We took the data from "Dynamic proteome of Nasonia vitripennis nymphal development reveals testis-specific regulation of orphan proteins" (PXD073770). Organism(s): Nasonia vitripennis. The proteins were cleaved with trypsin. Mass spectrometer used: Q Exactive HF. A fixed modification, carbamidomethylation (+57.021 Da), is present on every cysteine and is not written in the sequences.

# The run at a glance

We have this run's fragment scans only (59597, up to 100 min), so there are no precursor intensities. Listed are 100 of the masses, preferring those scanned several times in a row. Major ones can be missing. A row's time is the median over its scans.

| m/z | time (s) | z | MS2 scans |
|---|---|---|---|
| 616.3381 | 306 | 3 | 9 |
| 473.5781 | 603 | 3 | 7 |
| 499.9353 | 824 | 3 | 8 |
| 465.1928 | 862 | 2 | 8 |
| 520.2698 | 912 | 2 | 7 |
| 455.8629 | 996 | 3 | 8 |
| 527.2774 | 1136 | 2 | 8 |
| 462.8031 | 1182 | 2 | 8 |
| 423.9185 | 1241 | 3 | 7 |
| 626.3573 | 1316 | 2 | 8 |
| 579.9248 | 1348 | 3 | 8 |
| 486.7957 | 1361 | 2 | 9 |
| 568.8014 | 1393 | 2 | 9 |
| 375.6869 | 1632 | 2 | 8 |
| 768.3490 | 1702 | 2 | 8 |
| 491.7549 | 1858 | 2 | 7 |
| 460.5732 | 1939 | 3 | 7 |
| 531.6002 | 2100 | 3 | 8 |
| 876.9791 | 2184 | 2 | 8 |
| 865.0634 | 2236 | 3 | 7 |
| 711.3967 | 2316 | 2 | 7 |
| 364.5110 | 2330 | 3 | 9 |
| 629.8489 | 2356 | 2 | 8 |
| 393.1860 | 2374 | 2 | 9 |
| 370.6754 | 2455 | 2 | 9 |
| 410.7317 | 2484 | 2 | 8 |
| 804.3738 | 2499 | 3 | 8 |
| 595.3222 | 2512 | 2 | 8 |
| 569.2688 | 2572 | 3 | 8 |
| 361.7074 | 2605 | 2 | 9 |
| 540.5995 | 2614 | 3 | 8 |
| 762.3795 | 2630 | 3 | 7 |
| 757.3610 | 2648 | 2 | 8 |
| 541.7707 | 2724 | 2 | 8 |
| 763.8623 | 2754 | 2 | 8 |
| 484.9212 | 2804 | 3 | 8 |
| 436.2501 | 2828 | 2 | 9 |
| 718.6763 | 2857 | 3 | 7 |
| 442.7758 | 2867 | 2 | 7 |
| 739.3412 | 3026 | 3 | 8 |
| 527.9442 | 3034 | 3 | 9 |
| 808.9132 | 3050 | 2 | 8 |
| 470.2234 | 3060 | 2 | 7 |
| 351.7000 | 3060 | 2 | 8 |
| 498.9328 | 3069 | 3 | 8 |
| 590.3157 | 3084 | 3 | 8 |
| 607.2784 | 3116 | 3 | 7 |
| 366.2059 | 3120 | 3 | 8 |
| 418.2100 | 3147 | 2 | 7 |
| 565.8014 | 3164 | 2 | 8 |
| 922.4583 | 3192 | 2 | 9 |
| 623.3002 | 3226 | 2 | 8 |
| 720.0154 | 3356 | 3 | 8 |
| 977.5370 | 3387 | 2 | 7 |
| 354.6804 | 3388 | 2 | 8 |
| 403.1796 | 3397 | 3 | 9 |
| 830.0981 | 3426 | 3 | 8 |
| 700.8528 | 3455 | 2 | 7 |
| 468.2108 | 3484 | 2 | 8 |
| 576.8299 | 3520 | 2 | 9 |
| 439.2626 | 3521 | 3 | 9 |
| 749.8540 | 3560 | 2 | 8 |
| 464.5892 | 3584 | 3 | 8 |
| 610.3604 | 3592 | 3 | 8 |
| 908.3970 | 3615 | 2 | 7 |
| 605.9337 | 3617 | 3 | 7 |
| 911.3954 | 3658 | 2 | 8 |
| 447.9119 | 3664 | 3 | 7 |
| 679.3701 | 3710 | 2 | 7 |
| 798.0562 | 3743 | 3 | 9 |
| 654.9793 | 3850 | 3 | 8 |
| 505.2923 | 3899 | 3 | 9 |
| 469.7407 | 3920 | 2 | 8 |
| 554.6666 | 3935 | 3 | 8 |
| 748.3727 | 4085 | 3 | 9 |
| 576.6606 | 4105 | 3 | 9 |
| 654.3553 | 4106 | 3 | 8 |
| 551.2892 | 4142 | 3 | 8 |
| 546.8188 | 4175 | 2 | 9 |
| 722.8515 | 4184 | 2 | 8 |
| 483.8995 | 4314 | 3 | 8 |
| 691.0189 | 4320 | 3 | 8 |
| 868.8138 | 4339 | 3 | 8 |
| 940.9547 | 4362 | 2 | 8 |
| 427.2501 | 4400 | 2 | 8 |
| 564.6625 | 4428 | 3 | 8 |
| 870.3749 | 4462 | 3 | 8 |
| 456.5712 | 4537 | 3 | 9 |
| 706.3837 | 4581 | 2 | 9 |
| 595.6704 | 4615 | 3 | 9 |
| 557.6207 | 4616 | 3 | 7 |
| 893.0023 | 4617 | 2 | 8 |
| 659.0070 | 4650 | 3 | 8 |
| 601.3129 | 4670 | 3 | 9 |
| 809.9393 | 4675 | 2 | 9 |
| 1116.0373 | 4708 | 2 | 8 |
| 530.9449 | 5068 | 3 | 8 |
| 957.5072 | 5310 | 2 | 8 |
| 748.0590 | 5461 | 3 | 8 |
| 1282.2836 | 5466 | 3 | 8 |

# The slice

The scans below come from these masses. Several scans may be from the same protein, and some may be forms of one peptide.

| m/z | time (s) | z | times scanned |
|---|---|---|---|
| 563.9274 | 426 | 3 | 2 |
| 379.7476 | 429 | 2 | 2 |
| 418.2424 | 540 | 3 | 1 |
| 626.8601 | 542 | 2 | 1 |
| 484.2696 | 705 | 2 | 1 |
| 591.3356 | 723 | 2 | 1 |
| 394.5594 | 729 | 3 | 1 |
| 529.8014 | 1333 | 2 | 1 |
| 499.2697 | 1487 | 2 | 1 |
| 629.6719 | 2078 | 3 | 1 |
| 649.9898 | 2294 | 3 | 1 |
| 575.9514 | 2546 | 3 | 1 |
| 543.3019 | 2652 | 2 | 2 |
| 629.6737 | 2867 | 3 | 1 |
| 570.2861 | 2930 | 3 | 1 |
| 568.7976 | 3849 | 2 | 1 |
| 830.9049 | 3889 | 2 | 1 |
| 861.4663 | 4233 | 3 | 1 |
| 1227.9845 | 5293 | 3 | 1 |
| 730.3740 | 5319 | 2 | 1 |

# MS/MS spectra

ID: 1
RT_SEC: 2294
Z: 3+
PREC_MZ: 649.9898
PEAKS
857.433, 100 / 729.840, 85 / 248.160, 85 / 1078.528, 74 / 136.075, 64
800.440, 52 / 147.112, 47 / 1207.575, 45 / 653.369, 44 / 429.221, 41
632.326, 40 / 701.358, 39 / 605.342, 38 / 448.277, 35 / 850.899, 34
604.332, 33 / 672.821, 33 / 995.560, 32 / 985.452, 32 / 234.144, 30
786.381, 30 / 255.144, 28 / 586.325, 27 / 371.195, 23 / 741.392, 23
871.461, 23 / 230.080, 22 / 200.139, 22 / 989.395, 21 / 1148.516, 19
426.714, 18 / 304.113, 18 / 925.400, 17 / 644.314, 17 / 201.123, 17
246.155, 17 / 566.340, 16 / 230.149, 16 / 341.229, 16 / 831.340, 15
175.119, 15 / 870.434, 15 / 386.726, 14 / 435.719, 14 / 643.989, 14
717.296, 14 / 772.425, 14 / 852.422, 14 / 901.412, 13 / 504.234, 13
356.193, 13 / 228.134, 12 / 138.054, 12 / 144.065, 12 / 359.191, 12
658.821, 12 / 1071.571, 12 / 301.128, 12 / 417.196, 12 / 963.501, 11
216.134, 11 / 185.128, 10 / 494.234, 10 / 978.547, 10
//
Peaks accounted for: {"147.112": "y1 +K", "248.160": "y2 +T", "604.332": "y5 +NIE", "741.392": "y6 +H", "371.195": "y6 2+", "870.434": "y7 +E", "435.719": "y7 2+", "985.452": "y8 +D", "1148.516": "y9 +Y", "185.128": "b2 +AL", "341.229": "b3 +R", "566.340": "b5 +PQ", "653.369": "b6 +S", "800.440": "b7 +F", "963.501": "b8 +Y", "1078.528": "b9 +D", "1207.575": "b10 +E", "672.821": "b11 2+ +H", "729.840": "b12 2+ +N", "786.381": "b13 2+ +I", "850.899": "b14 2+ +E", "901.412": "b15 2+ +T", "230.149": "y2-H2O", "359.191": "y3-H2O", "586.325": "y5-H2O", "852.422": "y7-H2O", "426.714": "y7-H2O 2+", "643.989": "prec-H2O 3+", "644.314": "prec-NH3 3+", "200.139": "int(NI-CO)", "228.134": "int(NI)", "494.234": "int(EHNI)", "136.075": "imm(Y)"}
Potential peptides:
1. ALRPQSFYDEHNIETK: 99%
Protein: Rieske domain-containing protein (A0A7M7H9V1)

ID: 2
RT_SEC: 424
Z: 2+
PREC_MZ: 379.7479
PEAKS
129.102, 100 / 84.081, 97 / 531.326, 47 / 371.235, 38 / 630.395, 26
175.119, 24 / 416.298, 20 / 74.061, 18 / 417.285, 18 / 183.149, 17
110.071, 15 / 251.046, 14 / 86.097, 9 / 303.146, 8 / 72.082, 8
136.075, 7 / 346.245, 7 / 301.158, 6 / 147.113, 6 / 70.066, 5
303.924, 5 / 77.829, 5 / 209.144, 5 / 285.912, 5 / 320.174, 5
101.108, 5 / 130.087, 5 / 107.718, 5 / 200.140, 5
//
Peaks accounted for: {"147.113": "y1 +K", "630.395": "y6", "200.140": "b2 +KA", "129.102": "y1-H2O", "130.087": "y1-NH3", "101.108": "a1", "371.235": "prec-NH3 2+", "72.082": "imm(V)", "84.081": "imm(K-NH3)"}
Potential peptides:
1. KAAKNVK: 35%
2. KAAAAAKK: 25%
3. something else: 40%

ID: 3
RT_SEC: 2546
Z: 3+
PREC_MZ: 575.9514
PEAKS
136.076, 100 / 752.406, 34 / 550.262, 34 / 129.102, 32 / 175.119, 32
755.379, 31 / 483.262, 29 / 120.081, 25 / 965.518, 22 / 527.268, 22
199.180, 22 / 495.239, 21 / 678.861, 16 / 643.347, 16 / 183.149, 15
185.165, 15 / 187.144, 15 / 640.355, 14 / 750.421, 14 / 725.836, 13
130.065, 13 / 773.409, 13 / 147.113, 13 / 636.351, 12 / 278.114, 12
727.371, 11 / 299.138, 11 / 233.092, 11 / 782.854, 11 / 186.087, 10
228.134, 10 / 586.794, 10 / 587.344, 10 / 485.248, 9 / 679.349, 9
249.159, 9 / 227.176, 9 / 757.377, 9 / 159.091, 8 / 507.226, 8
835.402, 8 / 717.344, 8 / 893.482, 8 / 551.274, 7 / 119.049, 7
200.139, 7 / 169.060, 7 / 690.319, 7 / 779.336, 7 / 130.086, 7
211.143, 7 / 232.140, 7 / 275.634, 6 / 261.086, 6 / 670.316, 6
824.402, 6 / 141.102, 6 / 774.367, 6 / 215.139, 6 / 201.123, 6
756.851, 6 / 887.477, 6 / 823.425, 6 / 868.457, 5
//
Peaks accounted for: none made
Potential peptides: not identified

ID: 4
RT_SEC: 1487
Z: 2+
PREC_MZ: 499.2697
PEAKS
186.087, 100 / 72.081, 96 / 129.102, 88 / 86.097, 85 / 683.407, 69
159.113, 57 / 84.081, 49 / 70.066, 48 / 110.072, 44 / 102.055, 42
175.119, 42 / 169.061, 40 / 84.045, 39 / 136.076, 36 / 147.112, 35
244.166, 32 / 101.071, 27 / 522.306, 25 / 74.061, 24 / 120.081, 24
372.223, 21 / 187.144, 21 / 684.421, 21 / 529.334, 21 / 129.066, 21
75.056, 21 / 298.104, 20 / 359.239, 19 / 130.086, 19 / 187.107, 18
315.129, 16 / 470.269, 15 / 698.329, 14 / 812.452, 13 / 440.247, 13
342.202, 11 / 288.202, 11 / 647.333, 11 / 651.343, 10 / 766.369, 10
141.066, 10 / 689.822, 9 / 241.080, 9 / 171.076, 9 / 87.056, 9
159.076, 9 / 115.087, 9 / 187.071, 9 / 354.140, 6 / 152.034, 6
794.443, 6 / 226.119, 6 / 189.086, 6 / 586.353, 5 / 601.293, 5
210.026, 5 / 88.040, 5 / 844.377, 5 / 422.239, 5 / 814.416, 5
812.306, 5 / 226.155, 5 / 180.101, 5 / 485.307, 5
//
Peaks accounted for: {"147.112": "y1 +K", "244.166": "y2 +P", "372.223": "y4 +GA", "485.307": "y5 +I", "586.353": "y6 +T", "683.407": "y7 +P", "812.452": "y8 +E", "186.087": "b2 +GQ", "315.129": "b3 +E", "129.102": "y1-H2O", "130.086": "y1-NH3", "226.155": "y2-H2O", "794.443": "y8-H2O", "169.061": "b2-NH3", "298.104": "b3-NH3", "226.119": "int(GAP)", "440.247": "int(PTIGA)", "70.066": "imm(P)", "74.061": "imm(T)", "84.045": "imm(E-H2O)", "84.081": "imm(K-NH3)", "86.097": "imm(L/I)", "101.071": "imm(Q)", "102.055": "imm(E)"}
Potential peptides:
1. GQEPTIGAPK: 99%
Protein: Splicing factor 3A subunit 1 (A0A7M7G8I3)
Likely co-fragmented peptide: VSREEQDEYALR/3 at m/z 498.91, with y1 175.119, b2 187.107, y2 288.202, y3 359.239, y4 522.306, b5 601.293, y5 651.343, y6 766.369, b7 844.377

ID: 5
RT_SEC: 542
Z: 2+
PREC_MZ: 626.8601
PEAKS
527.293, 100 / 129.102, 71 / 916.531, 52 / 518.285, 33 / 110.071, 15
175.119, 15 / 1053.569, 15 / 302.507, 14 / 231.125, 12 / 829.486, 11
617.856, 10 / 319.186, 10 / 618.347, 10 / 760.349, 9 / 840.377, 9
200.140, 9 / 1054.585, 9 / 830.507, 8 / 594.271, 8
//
Peaks accounted for: {"175.119": "y1 +R", "829.486": "y7", "916.531": "y8 +S", "1053.569": "y9 +H", "527.293": "y9 2+", "200.140": "b2 +AK", "518.285": "y9-H2O 2+", "319.186": "b3-H2O", "617.856": "prec-H2O 2+", "618.347": "prec-NH3 2+", "110.071": "imm(H)"}
Potential peptides:
1. AKHSDLLANKR: 90%
Protein: Rieske domain-containing protein (A0A7M7H9V1)

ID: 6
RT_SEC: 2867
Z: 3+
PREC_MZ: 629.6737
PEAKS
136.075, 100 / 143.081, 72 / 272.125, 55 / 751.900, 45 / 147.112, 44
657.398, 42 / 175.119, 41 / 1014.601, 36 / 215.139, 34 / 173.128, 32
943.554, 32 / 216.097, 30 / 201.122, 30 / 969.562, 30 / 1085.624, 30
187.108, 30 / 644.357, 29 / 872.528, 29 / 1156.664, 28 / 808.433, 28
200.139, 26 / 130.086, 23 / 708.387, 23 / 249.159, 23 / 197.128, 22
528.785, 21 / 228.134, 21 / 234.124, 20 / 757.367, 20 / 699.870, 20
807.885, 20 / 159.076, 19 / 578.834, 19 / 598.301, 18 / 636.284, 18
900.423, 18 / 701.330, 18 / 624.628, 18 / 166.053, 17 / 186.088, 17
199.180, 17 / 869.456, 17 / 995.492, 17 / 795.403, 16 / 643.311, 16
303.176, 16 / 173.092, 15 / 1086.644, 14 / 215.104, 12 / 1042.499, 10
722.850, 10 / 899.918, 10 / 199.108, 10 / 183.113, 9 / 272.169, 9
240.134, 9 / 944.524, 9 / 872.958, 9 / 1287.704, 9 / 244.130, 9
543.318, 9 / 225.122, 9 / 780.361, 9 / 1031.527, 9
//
Peaks accounted for: {"147.112": "y1 +K", "657.398": "y6", "872.528": "y8 +SK", "943.554": "y9 +A", "1014.601": "y10 +A", "1085.624": "y11 +A", "543.318": "y11 2+", "1156.664": "y12 +A", "578.834": "y12 2+", "1287.704": "y13 +M", "644.357": "y13 2+", "708.387": "y14 2+ +Q", "751.900": "y15 2+ +S", "808.433": "y16 2+ +L", "872.958": "y17 2+ +E", "143.081": "b2 +AA", "272.125": "b3 +E", "130.086": "y1-NH3", "699.870": "y14-NH3 2+", "244.130": "a3", "159.076": "int(AS)", "173.092": "int(AT)", "173.128": "int(LS-CO)", "183.113": "int(LS-H2O)", "197.128": "int(TL-H2O)", "201.122": "int(LS)", "215.139": "int(TL)", "216.097": "int(SQ)"}
Potential peptides:
1. AAELSQMAAAASKPQATLK: 99%
Protein: a variant or close relative of Splicing factor 3A subunit 1 (A0A7M7G8I3)

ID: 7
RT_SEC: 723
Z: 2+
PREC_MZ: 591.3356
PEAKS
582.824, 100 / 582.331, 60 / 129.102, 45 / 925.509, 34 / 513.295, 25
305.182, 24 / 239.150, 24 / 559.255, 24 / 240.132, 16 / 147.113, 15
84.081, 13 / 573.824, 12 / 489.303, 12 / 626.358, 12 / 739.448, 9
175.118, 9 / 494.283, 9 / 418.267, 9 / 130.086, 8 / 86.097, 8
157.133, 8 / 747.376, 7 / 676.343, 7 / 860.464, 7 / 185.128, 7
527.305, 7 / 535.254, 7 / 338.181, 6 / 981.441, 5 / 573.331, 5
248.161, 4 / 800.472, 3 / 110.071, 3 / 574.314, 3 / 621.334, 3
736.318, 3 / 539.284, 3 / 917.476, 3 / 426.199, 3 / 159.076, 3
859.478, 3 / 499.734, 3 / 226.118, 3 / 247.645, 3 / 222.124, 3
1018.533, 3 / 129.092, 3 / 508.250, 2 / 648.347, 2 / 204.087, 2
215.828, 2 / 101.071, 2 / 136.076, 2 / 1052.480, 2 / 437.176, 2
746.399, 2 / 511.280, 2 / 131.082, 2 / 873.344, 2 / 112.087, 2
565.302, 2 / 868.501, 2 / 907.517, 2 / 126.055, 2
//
Peaks accounted for: {"147.113": "y1 +K", "248.161": "y2 +T", "305.182": "y3 +G", "418.267": "y4 +I", "489.303": "y5 +A", "626.358": "y6 +H", "739.448": "y7 +L", "925.509": "y9 +GE", "527.305": "y10 2+ +K", "129.102": "y1-H2O", "130.086": "y1-NH3", "239.150": "b2-H2O", "240.132": "b2-NH3", "426.199": "b4-NH3", "539.284": "b5-NH3", "676.343": "b6-NH3", "338.181": "b6-H2O 2+", "746.399": "b7-H2O", "747.376": "b7-NH3", "859.478": "b8-H2O", "860.464": "b8-NH3", "917.476": "b9-NH3", "1018.533": "b10-NH3", "101.071": "a1", "582.331": "prec-H2O 2+", "582.824": "prec-NH3 2+", "131.082": "int(GT-CO)", "157.133": "int(AI-CO)", "159.076": "int(GT)", "185.128": "int(AI)", "84.081": "imm(K-NH3)", "86.097": "imm(L/I)", "110.071": "imm(H)"}
Potential peptides:
1. QKGELHAIGTK: 99%
Protein: Rieske domain-containing protein (A0A7M7H9V1)

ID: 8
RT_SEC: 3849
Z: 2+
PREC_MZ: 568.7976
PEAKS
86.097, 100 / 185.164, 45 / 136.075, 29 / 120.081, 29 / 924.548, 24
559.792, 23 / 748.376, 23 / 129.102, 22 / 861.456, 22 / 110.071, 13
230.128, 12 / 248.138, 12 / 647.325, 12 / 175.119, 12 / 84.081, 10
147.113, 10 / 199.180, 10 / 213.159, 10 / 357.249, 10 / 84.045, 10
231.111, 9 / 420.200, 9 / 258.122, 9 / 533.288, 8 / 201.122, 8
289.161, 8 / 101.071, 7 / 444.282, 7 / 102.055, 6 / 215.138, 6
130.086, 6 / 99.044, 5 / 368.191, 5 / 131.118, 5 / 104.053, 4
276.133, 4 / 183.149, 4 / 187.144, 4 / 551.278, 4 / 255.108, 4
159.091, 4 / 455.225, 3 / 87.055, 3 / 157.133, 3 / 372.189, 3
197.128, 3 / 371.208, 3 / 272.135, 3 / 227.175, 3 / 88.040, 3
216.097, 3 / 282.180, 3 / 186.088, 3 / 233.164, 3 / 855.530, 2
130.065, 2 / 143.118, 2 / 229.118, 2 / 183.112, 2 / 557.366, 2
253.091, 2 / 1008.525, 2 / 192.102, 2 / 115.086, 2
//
Peaks accounted for: {"175.119": "y1 +R", "289.161": "y2 +N", "420.200": "y3 +M", "533.288": "y4 +L", "647.325": "y5 +N", "748.376": "y6 +T", "861.456": "y7 +L", "1008.525": "y8 +F", "276.133": "b2 +QF", "272.135": "y2-NH3", "258.122": "b2-H2O", "371.208": "b3-H2O", "372.189": "b3-NH3", "101.071": "a1", "248.138": "a2", "559.792": "prec-H2O 2+", "187.144": "int(LT-CO)", "197.128": "int(LT-H2O)", "215.138": "int(LT)", "216.097": "int(TN)", "84.045": "imm(Q-NH3)", "86.097": "imm(L/I)", "87.055": "imm(N)", "104.053": "imm(M)", "120.081": "imm(F)"}
Potential peptides:
1. QFLTNLMNR: 99%
Protein: Splicing factor 3A subunit 1 (A0A7M7G8I3)

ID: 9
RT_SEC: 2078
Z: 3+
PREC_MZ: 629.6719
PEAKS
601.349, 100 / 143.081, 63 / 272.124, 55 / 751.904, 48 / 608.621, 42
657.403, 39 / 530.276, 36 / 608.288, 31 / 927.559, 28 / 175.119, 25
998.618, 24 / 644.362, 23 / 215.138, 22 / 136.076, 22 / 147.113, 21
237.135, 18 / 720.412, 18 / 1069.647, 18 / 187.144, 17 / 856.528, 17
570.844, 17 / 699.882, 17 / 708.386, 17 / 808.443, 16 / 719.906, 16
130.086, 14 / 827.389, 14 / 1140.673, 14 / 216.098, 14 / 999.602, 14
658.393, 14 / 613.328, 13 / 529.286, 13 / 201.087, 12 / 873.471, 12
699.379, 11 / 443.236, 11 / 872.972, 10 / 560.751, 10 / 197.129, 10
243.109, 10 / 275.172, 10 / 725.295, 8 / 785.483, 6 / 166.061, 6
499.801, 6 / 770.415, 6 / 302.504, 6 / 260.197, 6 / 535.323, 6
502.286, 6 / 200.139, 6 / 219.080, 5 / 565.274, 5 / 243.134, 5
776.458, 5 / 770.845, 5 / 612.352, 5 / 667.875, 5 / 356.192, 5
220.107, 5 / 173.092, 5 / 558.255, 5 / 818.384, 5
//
Peaks accounted for: {"147.113": "y1 +K", "260.197": "y2 +L", "657.403": "y6", "785.483": "y7 +K", "856.528": "y8 +A", "927.559": "y9 +A", "998.618": "y10 +A", "499.801": "y10 2+", "1069.647": "y11 +A", "535.323": "y11 2+", "1140.673": "y12 +A", "570.844": "y12 2+", "644.362": "y13 2+ +M[Oxidation]", "708.386": "y14 2+ +Q", "751.904": "y15 2+ +S", "808.443": "y16 2+ +L", "872.972": "y17 2+ +E", "143.081": "b2 +AA", "272.124": "b3 +E", "818.384": "b8", "130.086": "y1-NH3", "699.379": "y14-H2O 2+", "699.882": "y14-NH3 2+", "719.906": "y15-CH4SO 2+", "173.092": "int(AT)", "187.144": "int(TL-CO)", "197.129": "int(TL-H2O)", "200.139": "int(AK)", "201.087": "int(AE)", "215.138": "int(TL)", "216.098": "int(SQ)", "219.080": "int(M[Oxidation]A)", "243.134": "int(EL)", "720.412": "y15-CH4SO 2+ isotope", "873.471": "y17 2+ isotope"}
Potential peptides:
1. AAELSQM[Oxidation]AAAAAKPQATLK: 99%
Protein: Splicing factor 3A subunit 1 (A0A7M7G8I3)

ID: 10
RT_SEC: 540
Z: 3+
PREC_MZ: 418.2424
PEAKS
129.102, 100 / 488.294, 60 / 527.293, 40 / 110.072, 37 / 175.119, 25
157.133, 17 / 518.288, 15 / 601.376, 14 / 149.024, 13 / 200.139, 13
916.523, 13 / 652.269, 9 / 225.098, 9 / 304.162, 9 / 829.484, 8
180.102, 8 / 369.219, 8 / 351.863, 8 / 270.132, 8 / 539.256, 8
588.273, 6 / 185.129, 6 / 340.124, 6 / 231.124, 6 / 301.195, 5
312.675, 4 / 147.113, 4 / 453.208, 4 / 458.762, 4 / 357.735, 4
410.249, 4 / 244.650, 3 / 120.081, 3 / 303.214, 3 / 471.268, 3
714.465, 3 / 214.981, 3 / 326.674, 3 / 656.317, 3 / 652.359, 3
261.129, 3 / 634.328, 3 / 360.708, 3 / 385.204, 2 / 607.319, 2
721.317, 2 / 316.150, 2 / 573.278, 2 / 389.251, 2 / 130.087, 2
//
The same neutral mass as scan 5, in a different charge state and at about the same time. Recurring here: scan 5's b2, y1, y7, y8 and y9 2+.
Peaks accounted for: {"175.119": "y1 +R", "303.214": "y2 +K", "488.294": "y4 +AN", "244.650": "y4 2+", "601.376": "y5 +L", "301.195": "y5 2+", "714.465": "y6 +L", "357.735": "y6 2+", "829.484": "y7 +D", "916.523": "y8 +S", "458.762": "y8 2+", "527.293": "y9 2+ +H", "351.863": "y9 3+", "200.139": "b2 +AK", "539.256": "b5 +HSD", "270.132": "b5 2+", "326.674": "b6 2+ +L", "471.268": "y4-NH3", "518.288": "y9-H2O 2+", "261.129": "b5-H2O 2+", "634.328": "b6-H2O", "157.133": "int(LA-CO)", "185.129": "int(LA)", "225.098": "int(HS)", "316.150": "int(SDL)", "340.124": "int(HSD)", "453.208": "int(HSDL)", "110.072": "imm(H)"}
Potential peptides:
1. AKHSDLLANKR: 99%
Protein: Rieske domain-containing protein (A0A7M7H9V1)

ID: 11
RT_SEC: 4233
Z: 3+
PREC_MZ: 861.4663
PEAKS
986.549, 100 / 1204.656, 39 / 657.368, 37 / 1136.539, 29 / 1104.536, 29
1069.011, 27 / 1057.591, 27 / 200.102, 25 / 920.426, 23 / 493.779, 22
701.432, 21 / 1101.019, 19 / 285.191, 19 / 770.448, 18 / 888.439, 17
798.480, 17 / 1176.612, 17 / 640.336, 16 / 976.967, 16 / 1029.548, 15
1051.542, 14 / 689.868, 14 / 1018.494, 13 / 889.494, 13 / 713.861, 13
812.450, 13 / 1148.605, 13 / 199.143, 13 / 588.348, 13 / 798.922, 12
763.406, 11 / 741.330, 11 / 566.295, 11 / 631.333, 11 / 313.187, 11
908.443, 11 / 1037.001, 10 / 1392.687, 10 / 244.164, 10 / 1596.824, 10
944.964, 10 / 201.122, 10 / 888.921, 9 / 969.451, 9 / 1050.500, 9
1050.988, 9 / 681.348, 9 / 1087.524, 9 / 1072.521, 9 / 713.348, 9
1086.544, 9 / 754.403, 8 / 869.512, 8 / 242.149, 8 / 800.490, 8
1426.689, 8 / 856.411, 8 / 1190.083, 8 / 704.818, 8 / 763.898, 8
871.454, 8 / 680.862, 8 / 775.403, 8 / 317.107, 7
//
Peaks accounted for: {"889.494": "y9", "986.549": "y10 +P", "493.779": "y10 2+", "1057.591": "y11 +A", "1204.656": "y12 +F", "640.336": "b11 2+", "689.868": "b12 2+ +V", "763.406": "b13 2+ +F", "1596.824": "b14 +A", "798.922": "b14 2+", "201.122": "y4-NH3 2+", "631.333": "b11-H2O 2+", "680.862": "b12-H2O 2+", "681.348": "b12-NH3 2+", "754.403": "b13-H2O 2+"}
Potential peptides:
1. DKHLDKLAQETVFAPGTAIEASLK: 60%
2. something else: 40%
Protein: Splicing factor 3A subunit 1 (A0A7M7G8I3), if the peptide is right
Likely co-fragmented peptide: AAGLATM[Oxidation]ISTM[Oxidation]RPDIDNIDEYVR/3 at m/z 862.09, with b3 200.102, b4 313.187, y4 566.295, y7 908.443

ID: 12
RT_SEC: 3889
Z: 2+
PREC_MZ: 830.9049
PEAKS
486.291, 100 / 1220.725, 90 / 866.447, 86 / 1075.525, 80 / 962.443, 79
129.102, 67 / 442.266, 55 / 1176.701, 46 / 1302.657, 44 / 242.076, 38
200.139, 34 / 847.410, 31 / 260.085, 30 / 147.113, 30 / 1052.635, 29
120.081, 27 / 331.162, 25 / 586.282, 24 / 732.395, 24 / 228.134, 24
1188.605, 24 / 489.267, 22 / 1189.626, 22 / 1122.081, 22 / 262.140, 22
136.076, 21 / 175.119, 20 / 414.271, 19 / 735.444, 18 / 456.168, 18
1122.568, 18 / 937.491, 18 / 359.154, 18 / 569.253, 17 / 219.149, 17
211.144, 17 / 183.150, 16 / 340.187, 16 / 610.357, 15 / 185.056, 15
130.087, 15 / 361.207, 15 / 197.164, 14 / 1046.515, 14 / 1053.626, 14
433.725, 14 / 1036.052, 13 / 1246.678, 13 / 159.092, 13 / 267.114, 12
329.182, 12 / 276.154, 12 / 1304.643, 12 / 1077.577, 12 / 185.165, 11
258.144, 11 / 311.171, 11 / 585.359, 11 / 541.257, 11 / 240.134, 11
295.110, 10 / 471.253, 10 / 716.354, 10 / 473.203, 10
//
Peaks accounted for: {"147.113": "y1 +K", "262.140": "y2 +D", "361.207": "y3 +V", "489.267": "y4 +Q", "732.395": "y7 +GSV", "847.410": "y8 +D", "962.443": "y9 +D", "1075.525": "y10 +L", "1188.605": "y11 +L", "1302.657": "y12 +N", "260.085": "b3 +DSG", "359.154": "b4 +V", "473.203": "b5 +N", "586.282": "b6 +L", "129.102": "y1-H2O", "130.087": "y1-NH3", "471.253": "y4-H2O", "185.056": "b2-H2O", "242.076": "b3-H2O", "456.168": "b5-NH3", "569.253": "b6-NH3", "331.162": "a4"}
Potential peptides:
1. DSGVNLLDDGSVQVDK: 99%
Protein: Rieske domain-containing protein (A0A7M7H9V1)
Likely co-fragmented peptide: KAELPAPALSVVPLEK/2 at m/z 831.50, with b2 200.139, y2 276.154, b3 329.182, b4 442.266, y4 486.291, y5 585.359, b6 610.357, y10 1052.635, b12 1176.701, y12 1220.725

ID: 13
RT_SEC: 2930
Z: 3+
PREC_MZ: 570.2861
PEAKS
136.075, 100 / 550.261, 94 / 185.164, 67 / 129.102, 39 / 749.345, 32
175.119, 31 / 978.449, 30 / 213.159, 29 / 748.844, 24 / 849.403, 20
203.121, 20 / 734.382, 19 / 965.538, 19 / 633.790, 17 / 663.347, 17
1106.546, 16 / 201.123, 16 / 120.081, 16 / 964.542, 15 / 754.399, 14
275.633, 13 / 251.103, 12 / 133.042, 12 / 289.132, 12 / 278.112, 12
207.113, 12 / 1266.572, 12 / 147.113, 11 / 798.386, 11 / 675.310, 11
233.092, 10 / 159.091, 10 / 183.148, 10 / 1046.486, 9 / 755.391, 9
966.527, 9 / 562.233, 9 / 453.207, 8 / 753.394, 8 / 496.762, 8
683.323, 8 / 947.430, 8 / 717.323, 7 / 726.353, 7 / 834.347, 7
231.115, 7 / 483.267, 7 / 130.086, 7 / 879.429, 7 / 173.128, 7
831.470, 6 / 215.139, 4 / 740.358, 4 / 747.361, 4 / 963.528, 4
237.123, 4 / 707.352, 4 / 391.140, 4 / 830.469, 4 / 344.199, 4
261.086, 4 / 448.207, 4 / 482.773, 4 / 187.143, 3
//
Peaks accounted for: {"175.119": "y1 +R", "453.207": "y3 +YD", "550.261": "y4 +P", "275.633": "y4 2+", "663.347": "y5 +L", "734.382": "y6 +A", "849.403": "y7 +D", "978.449": "y8 +E", "1106.546": "y9 +K", "1266.572": "y10 +C", "633.790": "y10 2+", "683.323": "y11 2+ +V", "748.844": "y12 2+ +M", "798.386": "y13 2+ +V", "213.159": "b2 +IV", "344.199": "b3 +M", "1046.486": "b9", "185.164": "a2", "203.121": "int(VM-CO)", "231.115": "int(VM)", "289.132": "int(CK)", "133.042": "imm(C(cam))", "136.075": "imm(Y)", "749.345": "y12 2+ isotope"}
Potential peptides:
1. IVMVCKEDALPYDR: 99%
Protein: Rieske domain-containing protein (A0A7M7H9V1)

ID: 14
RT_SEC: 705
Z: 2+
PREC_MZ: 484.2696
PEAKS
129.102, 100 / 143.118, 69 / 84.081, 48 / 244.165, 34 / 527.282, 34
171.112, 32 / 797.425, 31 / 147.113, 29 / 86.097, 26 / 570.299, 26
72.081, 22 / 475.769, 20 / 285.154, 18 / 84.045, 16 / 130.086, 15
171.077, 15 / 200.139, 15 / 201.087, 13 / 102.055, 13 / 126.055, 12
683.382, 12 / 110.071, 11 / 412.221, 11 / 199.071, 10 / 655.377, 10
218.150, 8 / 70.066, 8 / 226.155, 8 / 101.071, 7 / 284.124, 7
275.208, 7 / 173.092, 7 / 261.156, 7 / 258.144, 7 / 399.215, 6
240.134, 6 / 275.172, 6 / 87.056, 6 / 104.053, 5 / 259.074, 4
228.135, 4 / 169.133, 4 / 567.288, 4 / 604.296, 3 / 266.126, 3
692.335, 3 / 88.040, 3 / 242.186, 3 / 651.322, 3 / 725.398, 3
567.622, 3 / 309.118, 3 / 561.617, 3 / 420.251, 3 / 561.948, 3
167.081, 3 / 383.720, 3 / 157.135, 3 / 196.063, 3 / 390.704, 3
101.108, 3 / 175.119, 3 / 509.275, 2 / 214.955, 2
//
Peaks accounted for: {"147.113": "y1 +K", "275.172": "y2 +Q", "570.299": "y5 +SAH", "683.382": "y6 +L", "797.425": "y7 +N", "399.215": "y7 2+", "171.112": "b2 +AV", "285.154": "b3 +N", "129.102": "y1-H2O", "130.086": "y1-NH3", "258.144": "y2-NH3", "390.704": "y7-NH3 2+", "143.118": "a2", "72.081": "imm(V)", "84.045": "imm(Q-NH3)", "84.081": "imm(K-NH3)", "86.097": "imm(L/I)", "87.056": "imm(N)", "101.071": "imm(Q)", "101.108": "imm(K)", "110.071": "imm(H)"}
Potential peptides:
1. AVNLSAHQK: 99%
Protein: Splicing factor 3A subunit 1 (A0A7M7G8I3)

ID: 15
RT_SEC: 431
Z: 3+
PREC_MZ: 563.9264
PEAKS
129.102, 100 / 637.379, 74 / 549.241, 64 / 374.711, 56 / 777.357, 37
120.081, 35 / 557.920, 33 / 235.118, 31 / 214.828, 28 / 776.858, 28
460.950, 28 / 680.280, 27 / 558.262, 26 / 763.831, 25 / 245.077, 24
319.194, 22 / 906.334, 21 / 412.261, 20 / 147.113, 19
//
Peaks accounted for: {"147.113": "y1 +K", "412.261": "y3 +HK", "637.379": "y5 +PQ", "319.194": "y5 2+", "776.858": "y14 2+", "235.118": "b2 +HP", "549.241": "b6", "680.280": "b7 +M", "129.102": "y1-H2O", "374.711": "y6-H2O 2+", "906.334": "b9-H2O", "763.831": "b14-NH3 2+", "557.920": "prec-H2O 3+", "245.077": "int(ED)", "777.357": "y14 2+ isotope"}
Potential peptides:
1. HPAEGGMEDEPQHKK: 99%
Protein: Splicing factor 3A subunit 1 (A0A7M7G8I3)

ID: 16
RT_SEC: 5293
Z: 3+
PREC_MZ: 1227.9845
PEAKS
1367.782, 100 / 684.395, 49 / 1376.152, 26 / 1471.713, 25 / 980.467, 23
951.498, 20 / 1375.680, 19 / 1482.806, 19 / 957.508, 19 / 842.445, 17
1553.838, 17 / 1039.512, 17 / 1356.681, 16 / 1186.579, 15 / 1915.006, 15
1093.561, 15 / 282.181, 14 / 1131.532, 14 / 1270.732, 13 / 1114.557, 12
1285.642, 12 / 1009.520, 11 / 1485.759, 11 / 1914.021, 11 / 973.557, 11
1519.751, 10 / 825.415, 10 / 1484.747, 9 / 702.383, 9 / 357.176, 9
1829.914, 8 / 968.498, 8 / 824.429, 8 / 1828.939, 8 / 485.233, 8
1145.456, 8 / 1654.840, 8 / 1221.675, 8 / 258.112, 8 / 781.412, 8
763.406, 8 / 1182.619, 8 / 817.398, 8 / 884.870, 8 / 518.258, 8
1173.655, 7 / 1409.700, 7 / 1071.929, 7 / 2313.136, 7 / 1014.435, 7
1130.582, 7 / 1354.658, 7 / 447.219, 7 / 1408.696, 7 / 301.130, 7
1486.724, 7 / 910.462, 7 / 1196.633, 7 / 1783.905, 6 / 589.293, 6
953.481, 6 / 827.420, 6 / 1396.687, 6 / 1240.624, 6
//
Peaks accounted for: {"973.557": "y9", "1173.655": "y11 +SI", "1270.732": "y12 +P", "1367.782": "y13 +P", "684.395": "y13 2+", "1482.806": "y14 +D", "1553.838": "y15 +A", "357.176": "b3 +QVE", "485.233": "b4 +Q", "842.445": "b7 +PFI", "1182.619": "b10 +PKD", "2313.136": "b20", "824.429": "b7-H2O", "825.415": "b7-NH3"}
Potential peptides:
1. QVEQPFIPKDPPLDFEFVADPPSISALDLDIVK with an M+2 precursor: 90%
Protein: Splicing factor 3A subunit 1 (A0A7M7G8I3)

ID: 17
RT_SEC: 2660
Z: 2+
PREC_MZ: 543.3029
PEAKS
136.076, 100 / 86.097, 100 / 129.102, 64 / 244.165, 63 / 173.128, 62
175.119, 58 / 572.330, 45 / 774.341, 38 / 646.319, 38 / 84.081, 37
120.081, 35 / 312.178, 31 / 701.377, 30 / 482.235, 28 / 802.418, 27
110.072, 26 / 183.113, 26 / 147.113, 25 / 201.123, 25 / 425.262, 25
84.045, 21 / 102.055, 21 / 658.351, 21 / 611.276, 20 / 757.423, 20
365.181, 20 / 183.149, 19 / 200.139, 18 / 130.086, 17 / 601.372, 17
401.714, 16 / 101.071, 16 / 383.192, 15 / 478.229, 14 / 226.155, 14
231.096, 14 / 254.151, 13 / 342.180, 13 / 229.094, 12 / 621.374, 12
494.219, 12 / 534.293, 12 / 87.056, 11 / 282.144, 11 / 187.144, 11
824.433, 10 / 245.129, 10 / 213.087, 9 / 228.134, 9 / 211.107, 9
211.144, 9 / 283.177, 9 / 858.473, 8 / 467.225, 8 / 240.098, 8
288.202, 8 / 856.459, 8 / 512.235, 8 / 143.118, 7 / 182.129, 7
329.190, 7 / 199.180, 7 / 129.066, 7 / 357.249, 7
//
Peaks accounted for: {"147.113": "y1 +K", "244.165": "y2 +P", "357.249": "y3 +I", "601.372": "y5 +PF", "858.473": "y7 +EQ", "228.134": "b2 +QV", "129.102": "y1-H2O", "130.086": "y1-NH3", "226.155": "y2-H2O", "211.107": "b2-NH3", "467.225": "b4-H2O", "824.433": "b7-H2O", "101.071": "a1", "200.139": "a2", "534.293": "prec-H2O 2+", "84.045": "imm(E-H2O)", "84.081": "imm(K-NH3)", "86.097": "imm(L/I)", "102.055": "imm(E)", "120.081": "imm(F)"}
Potential peptides:
1. QVEQPFIPK: 99%
Protein: Splicing factor 3A subunit 1 (A0A7M7G8I3)
Likely co-fragmented peptide: KADYPAPIYESYGR/3 at m/z 543.93, with y1 175.119, b4 478.229, y4 482.235, y5 611.276, b6 646.319, y6 774.341, b8 856.459

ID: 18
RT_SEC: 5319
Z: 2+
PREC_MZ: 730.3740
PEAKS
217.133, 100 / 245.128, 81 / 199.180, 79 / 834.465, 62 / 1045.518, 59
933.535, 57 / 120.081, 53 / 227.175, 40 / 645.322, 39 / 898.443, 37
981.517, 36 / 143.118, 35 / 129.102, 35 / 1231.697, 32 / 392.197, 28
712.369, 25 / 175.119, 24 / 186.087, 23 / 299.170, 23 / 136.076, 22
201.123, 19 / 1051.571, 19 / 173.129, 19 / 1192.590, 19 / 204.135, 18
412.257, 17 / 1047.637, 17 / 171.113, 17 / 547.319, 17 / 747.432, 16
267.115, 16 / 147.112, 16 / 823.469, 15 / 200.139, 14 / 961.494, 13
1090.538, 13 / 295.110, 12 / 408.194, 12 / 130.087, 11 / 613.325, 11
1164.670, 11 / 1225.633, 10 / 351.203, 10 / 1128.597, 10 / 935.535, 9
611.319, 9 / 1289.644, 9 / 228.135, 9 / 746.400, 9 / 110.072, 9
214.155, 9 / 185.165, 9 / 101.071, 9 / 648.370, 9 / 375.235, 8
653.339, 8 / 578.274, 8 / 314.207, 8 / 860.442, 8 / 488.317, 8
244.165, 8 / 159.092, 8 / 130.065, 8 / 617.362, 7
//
Peaks accounted for: {"147.112": "y1 +K", "204.135": "y2 +G", "351.203": "y3 +F", "611.319": "y5 +M[Oxidation]L", "712.369": "y6 +T", "898.443": "y7 +W", "1045.518": "y8 +F", "1192.590": "y9 +F", "1289.644": "y10 +P", "645.322": "y10 2+", "171.113": "b2 +AV", "129.102": "y1-H2O", "130.087": "y1-NH3", "547.319": "y5-CH4SO", "648.370": "y6-CH4SO", "981.517": "y8-CH4SO", "1225.633": "y10-CH4SO", "613.325": "y10-CH4SO 2+", "143.118": "a2", "392.197": "int(PFF)", "408.194": "int(M[Oxidation]LF)", "578.274": "int(PFFW)", "120.081": "imm(F)", "159.092": "imm(W)"}
Potential peptides:
1. AVPFFWTM[Oxidation]LFGK: 99%
Protein: Rieske domain-containing protein (A0A7M7H9V1)
Likely co-fragmented peptide: LLSLTDKNVLETNEELSIR/3 at m/z 729.73, with y1 175.119, b2 227.175, b3 314.207, y3 375.235, y4 488.317, y5 617.362, y6 746.400, y7 860.442, y8 961.494, y9 1090.538

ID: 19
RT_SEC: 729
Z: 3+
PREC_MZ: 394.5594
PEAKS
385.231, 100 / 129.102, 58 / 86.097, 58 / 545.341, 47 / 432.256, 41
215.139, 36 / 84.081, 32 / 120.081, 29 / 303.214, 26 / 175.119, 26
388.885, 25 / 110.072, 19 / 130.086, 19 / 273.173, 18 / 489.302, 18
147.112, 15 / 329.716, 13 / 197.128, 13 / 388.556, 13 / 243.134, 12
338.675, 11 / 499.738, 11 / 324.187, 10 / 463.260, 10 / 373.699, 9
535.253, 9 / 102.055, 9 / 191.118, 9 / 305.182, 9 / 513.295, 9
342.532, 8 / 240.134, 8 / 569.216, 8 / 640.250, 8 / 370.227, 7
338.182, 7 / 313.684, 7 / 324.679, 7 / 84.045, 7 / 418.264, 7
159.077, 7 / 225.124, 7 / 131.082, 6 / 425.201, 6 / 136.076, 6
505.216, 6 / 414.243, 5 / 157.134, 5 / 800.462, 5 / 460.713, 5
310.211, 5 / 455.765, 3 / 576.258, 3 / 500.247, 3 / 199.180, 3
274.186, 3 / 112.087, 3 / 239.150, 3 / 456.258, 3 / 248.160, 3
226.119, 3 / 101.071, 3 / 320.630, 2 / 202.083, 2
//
Same neutral mass as scan 7, at another charge and at about the same time. Recurring here: that scan's y1, y2, y3, y4 and y5.
Peaks accounted for: {"147.112": "y1 +K", "248.160": "y2 +T", "305.182": "y3 +G", "418.264": "y4 +I", "489.302": "y5 +A", "313.684": "y6 2+ +H", "370.227": "y7 2+ +L", "463.260": "y9 2+ +GE", "129.102": "y1-H2O", "130.086": "y1-NH3", "239.150": "b2-H2O", "240.134": "b2-NH3", "120.081": "b2-H2O 2+", "338.182": "b6-H2O 2+", "338.675": "b6-NH3 2+", "373.699": "b7-H2O 2+", "101.071": "a1", "388.556": "prec-H2O 3+", "388.885": "prec-NH3 3+", "84.045": "imm(E-H2O)", "84.081": "imm(K-NH3)", "86.097": "imm(L/I)", "102.055": "imm(E)", "110.072": "imm(H)"}
Potential peptides:
1. QKGELHAIGTK: 99%
Protein: Rieske domain-containing protein (A0A7M7H9V1)

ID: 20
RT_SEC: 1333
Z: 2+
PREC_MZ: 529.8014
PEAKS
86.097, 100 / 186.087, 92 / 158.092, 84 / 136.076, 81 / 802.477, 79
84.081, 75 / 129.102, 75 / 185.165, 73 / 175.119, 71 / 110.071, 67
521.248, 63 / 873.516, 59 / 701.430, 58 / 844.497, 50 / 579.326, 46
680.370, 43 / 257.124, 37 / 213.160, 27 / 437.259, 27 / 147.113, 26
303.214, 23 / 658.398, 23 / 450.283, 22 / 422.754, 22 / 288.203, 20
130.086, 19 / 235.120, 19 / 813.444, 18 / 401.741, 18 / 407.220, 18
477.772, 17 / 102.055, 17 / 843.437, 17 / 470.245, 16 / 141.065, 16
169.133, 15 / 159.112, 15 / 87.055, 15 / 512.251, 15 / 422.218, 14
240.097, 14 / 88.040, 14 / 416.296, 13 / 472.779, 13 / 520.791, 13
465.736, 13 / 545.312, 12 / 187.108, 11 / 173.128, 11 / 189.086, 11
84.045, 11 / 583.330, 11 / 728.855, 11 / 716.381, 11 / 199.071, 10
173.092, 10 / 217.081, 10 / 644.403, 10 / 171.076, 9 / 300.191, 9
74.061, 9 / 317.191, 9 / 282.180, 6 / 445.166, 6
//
Peaks accounted for: {"175.119": "y1 +R", "303.214": "y2 +K", "416.296": "y3 +I", "644.403": "y5 +LD", "701.430": "y6 +G", "802.477": "y7 +T", "401.741": "y7 2+", "873.516": "y8 +A", "437.259": "y8 2+", "472.779": "y9 2+ +A", "186.087": "b2 +NA", "257.124": "b3 +A", "240.097": "b3-NH3", "87.055": "a1", "158.092": "a2", "520.791": "prec-H2O 2+", "74.061": "imm(T)", "84.081": "imm(K-NH3)", "86.097": "imm(L/I)", "88.040": "imm(D)"}
Potential peptides:
1. NAATGLDIKR: 99%
Protein: Rieske domain-containing protein (A0A7M7H9V1)
Likely co-fragmented peptide: LVSVIQNKR/2 at m/z 528.83, with b2 213.160, b3 300.191, y4 545.312, y5 658.398, y7 844.497

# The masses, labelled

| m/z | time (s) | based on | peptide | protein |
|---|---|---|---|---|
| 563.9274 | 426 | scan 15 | HPAEGGMEDEPQHKK | Splicing factor 3A subunit 1 (A0A7M7G8I3) |
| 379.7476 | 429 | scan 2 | KAAKNVK (only a guess) | - |
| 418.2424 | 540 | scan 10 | AKHSDLLANKR | Rieske domain-containing protein (A0A7M7H9V1) |
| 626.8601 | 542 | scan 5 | AKHSDLLANKR | Rieske domain-containing protein (A0A7M7H9V1) |
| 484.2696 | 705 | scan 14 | AVNLSAHQK | Splicing factor 3A subunit 1 (A0A7M7G8I3) |
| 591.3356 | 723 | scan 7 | QKGELHAIGTK | Rieske domain-containing protein (A0A7M7H9V1) |
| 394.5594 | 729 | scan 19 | QKGELHAIGTK | Rieske domain-containing protein (A0A7M7H9V1) |
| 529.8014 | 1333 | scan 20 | NAATGLDIKR | Rieske domain-containing protein (A0A7M7H9V1) |
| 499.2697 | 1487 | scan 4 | GQEPTIGAPK | Splicing factor 3A subunit 1 (A0A7M7G8I3) |
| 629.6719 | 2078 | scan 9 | AAELSQM[Oxidation]AAAAAKPQATLK | Splicing factor 3A subunit 1 (A0A7M7G8I3) |
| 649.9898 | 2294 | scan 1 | ALRPQSFYDEHNIETK | Rieske domain-containing protein (A0A7M7H9V1) |
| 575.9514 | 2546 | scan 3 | no label | - |
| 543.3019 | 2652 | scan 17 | QVEQPFIPK | Splicing factor 3A subunit 1 (A0A7M7G8I3) |
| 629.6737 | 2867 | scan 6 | AAELSQMAAAASKPQATLK | a variant or close relative of Splicing factor 3A subunit 1 (A0A7M7G8I3) |
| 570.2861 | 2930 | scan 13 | IVMVCKEDALPYDR | Rieske domain-containing protein (A0A7M7H9V1) |
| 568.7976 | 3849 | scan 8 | QFLTNLMNR | Splicing factor 3A subunit 1 (A0A7M7G8I3) |
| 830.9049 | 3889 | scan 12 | DSGVNLLDDGSVQVDK | Rieske domain-containing protein (A0A7M7H9V1) |
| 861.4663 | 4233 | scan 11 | DKHLDKLAQETVFAPGTAIEASLK (uncertain) | Splicing factor 3A subunit 1 (A0A7M7G8I3), if the peptide is right |
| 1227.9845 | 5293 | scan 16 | QVEQPFIPKDPPLDFEFVADPPSISALDLDIVK with an M+2 precursor | Splicing factor 3A subunit 1 (A0A7M7G8I3) |
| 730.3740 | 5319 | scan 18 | AVPFFWTM[Oxidation]LFGK | Rieske domain-containing protein (A0A7M7H9V1) |

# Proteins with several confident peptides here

- Scans 1, 5, 7, 10, 12, 13, 18, 19 and 20: 7 peptides of Rieske domain-containing protein (A0A7M7H9V1). These scans cover residues 39-49, 108-118, 158-171, 186-201, 204-213, 378-393 and 448-459 of its 587 residues.
- Scans 4, 6, 8, 9, 14, 15, 16 and 17: 8 peptides of Splicing factor 3A subunit 1 (A0A7M7G8I3) or of its close relatives. Scan 11 may belong here too.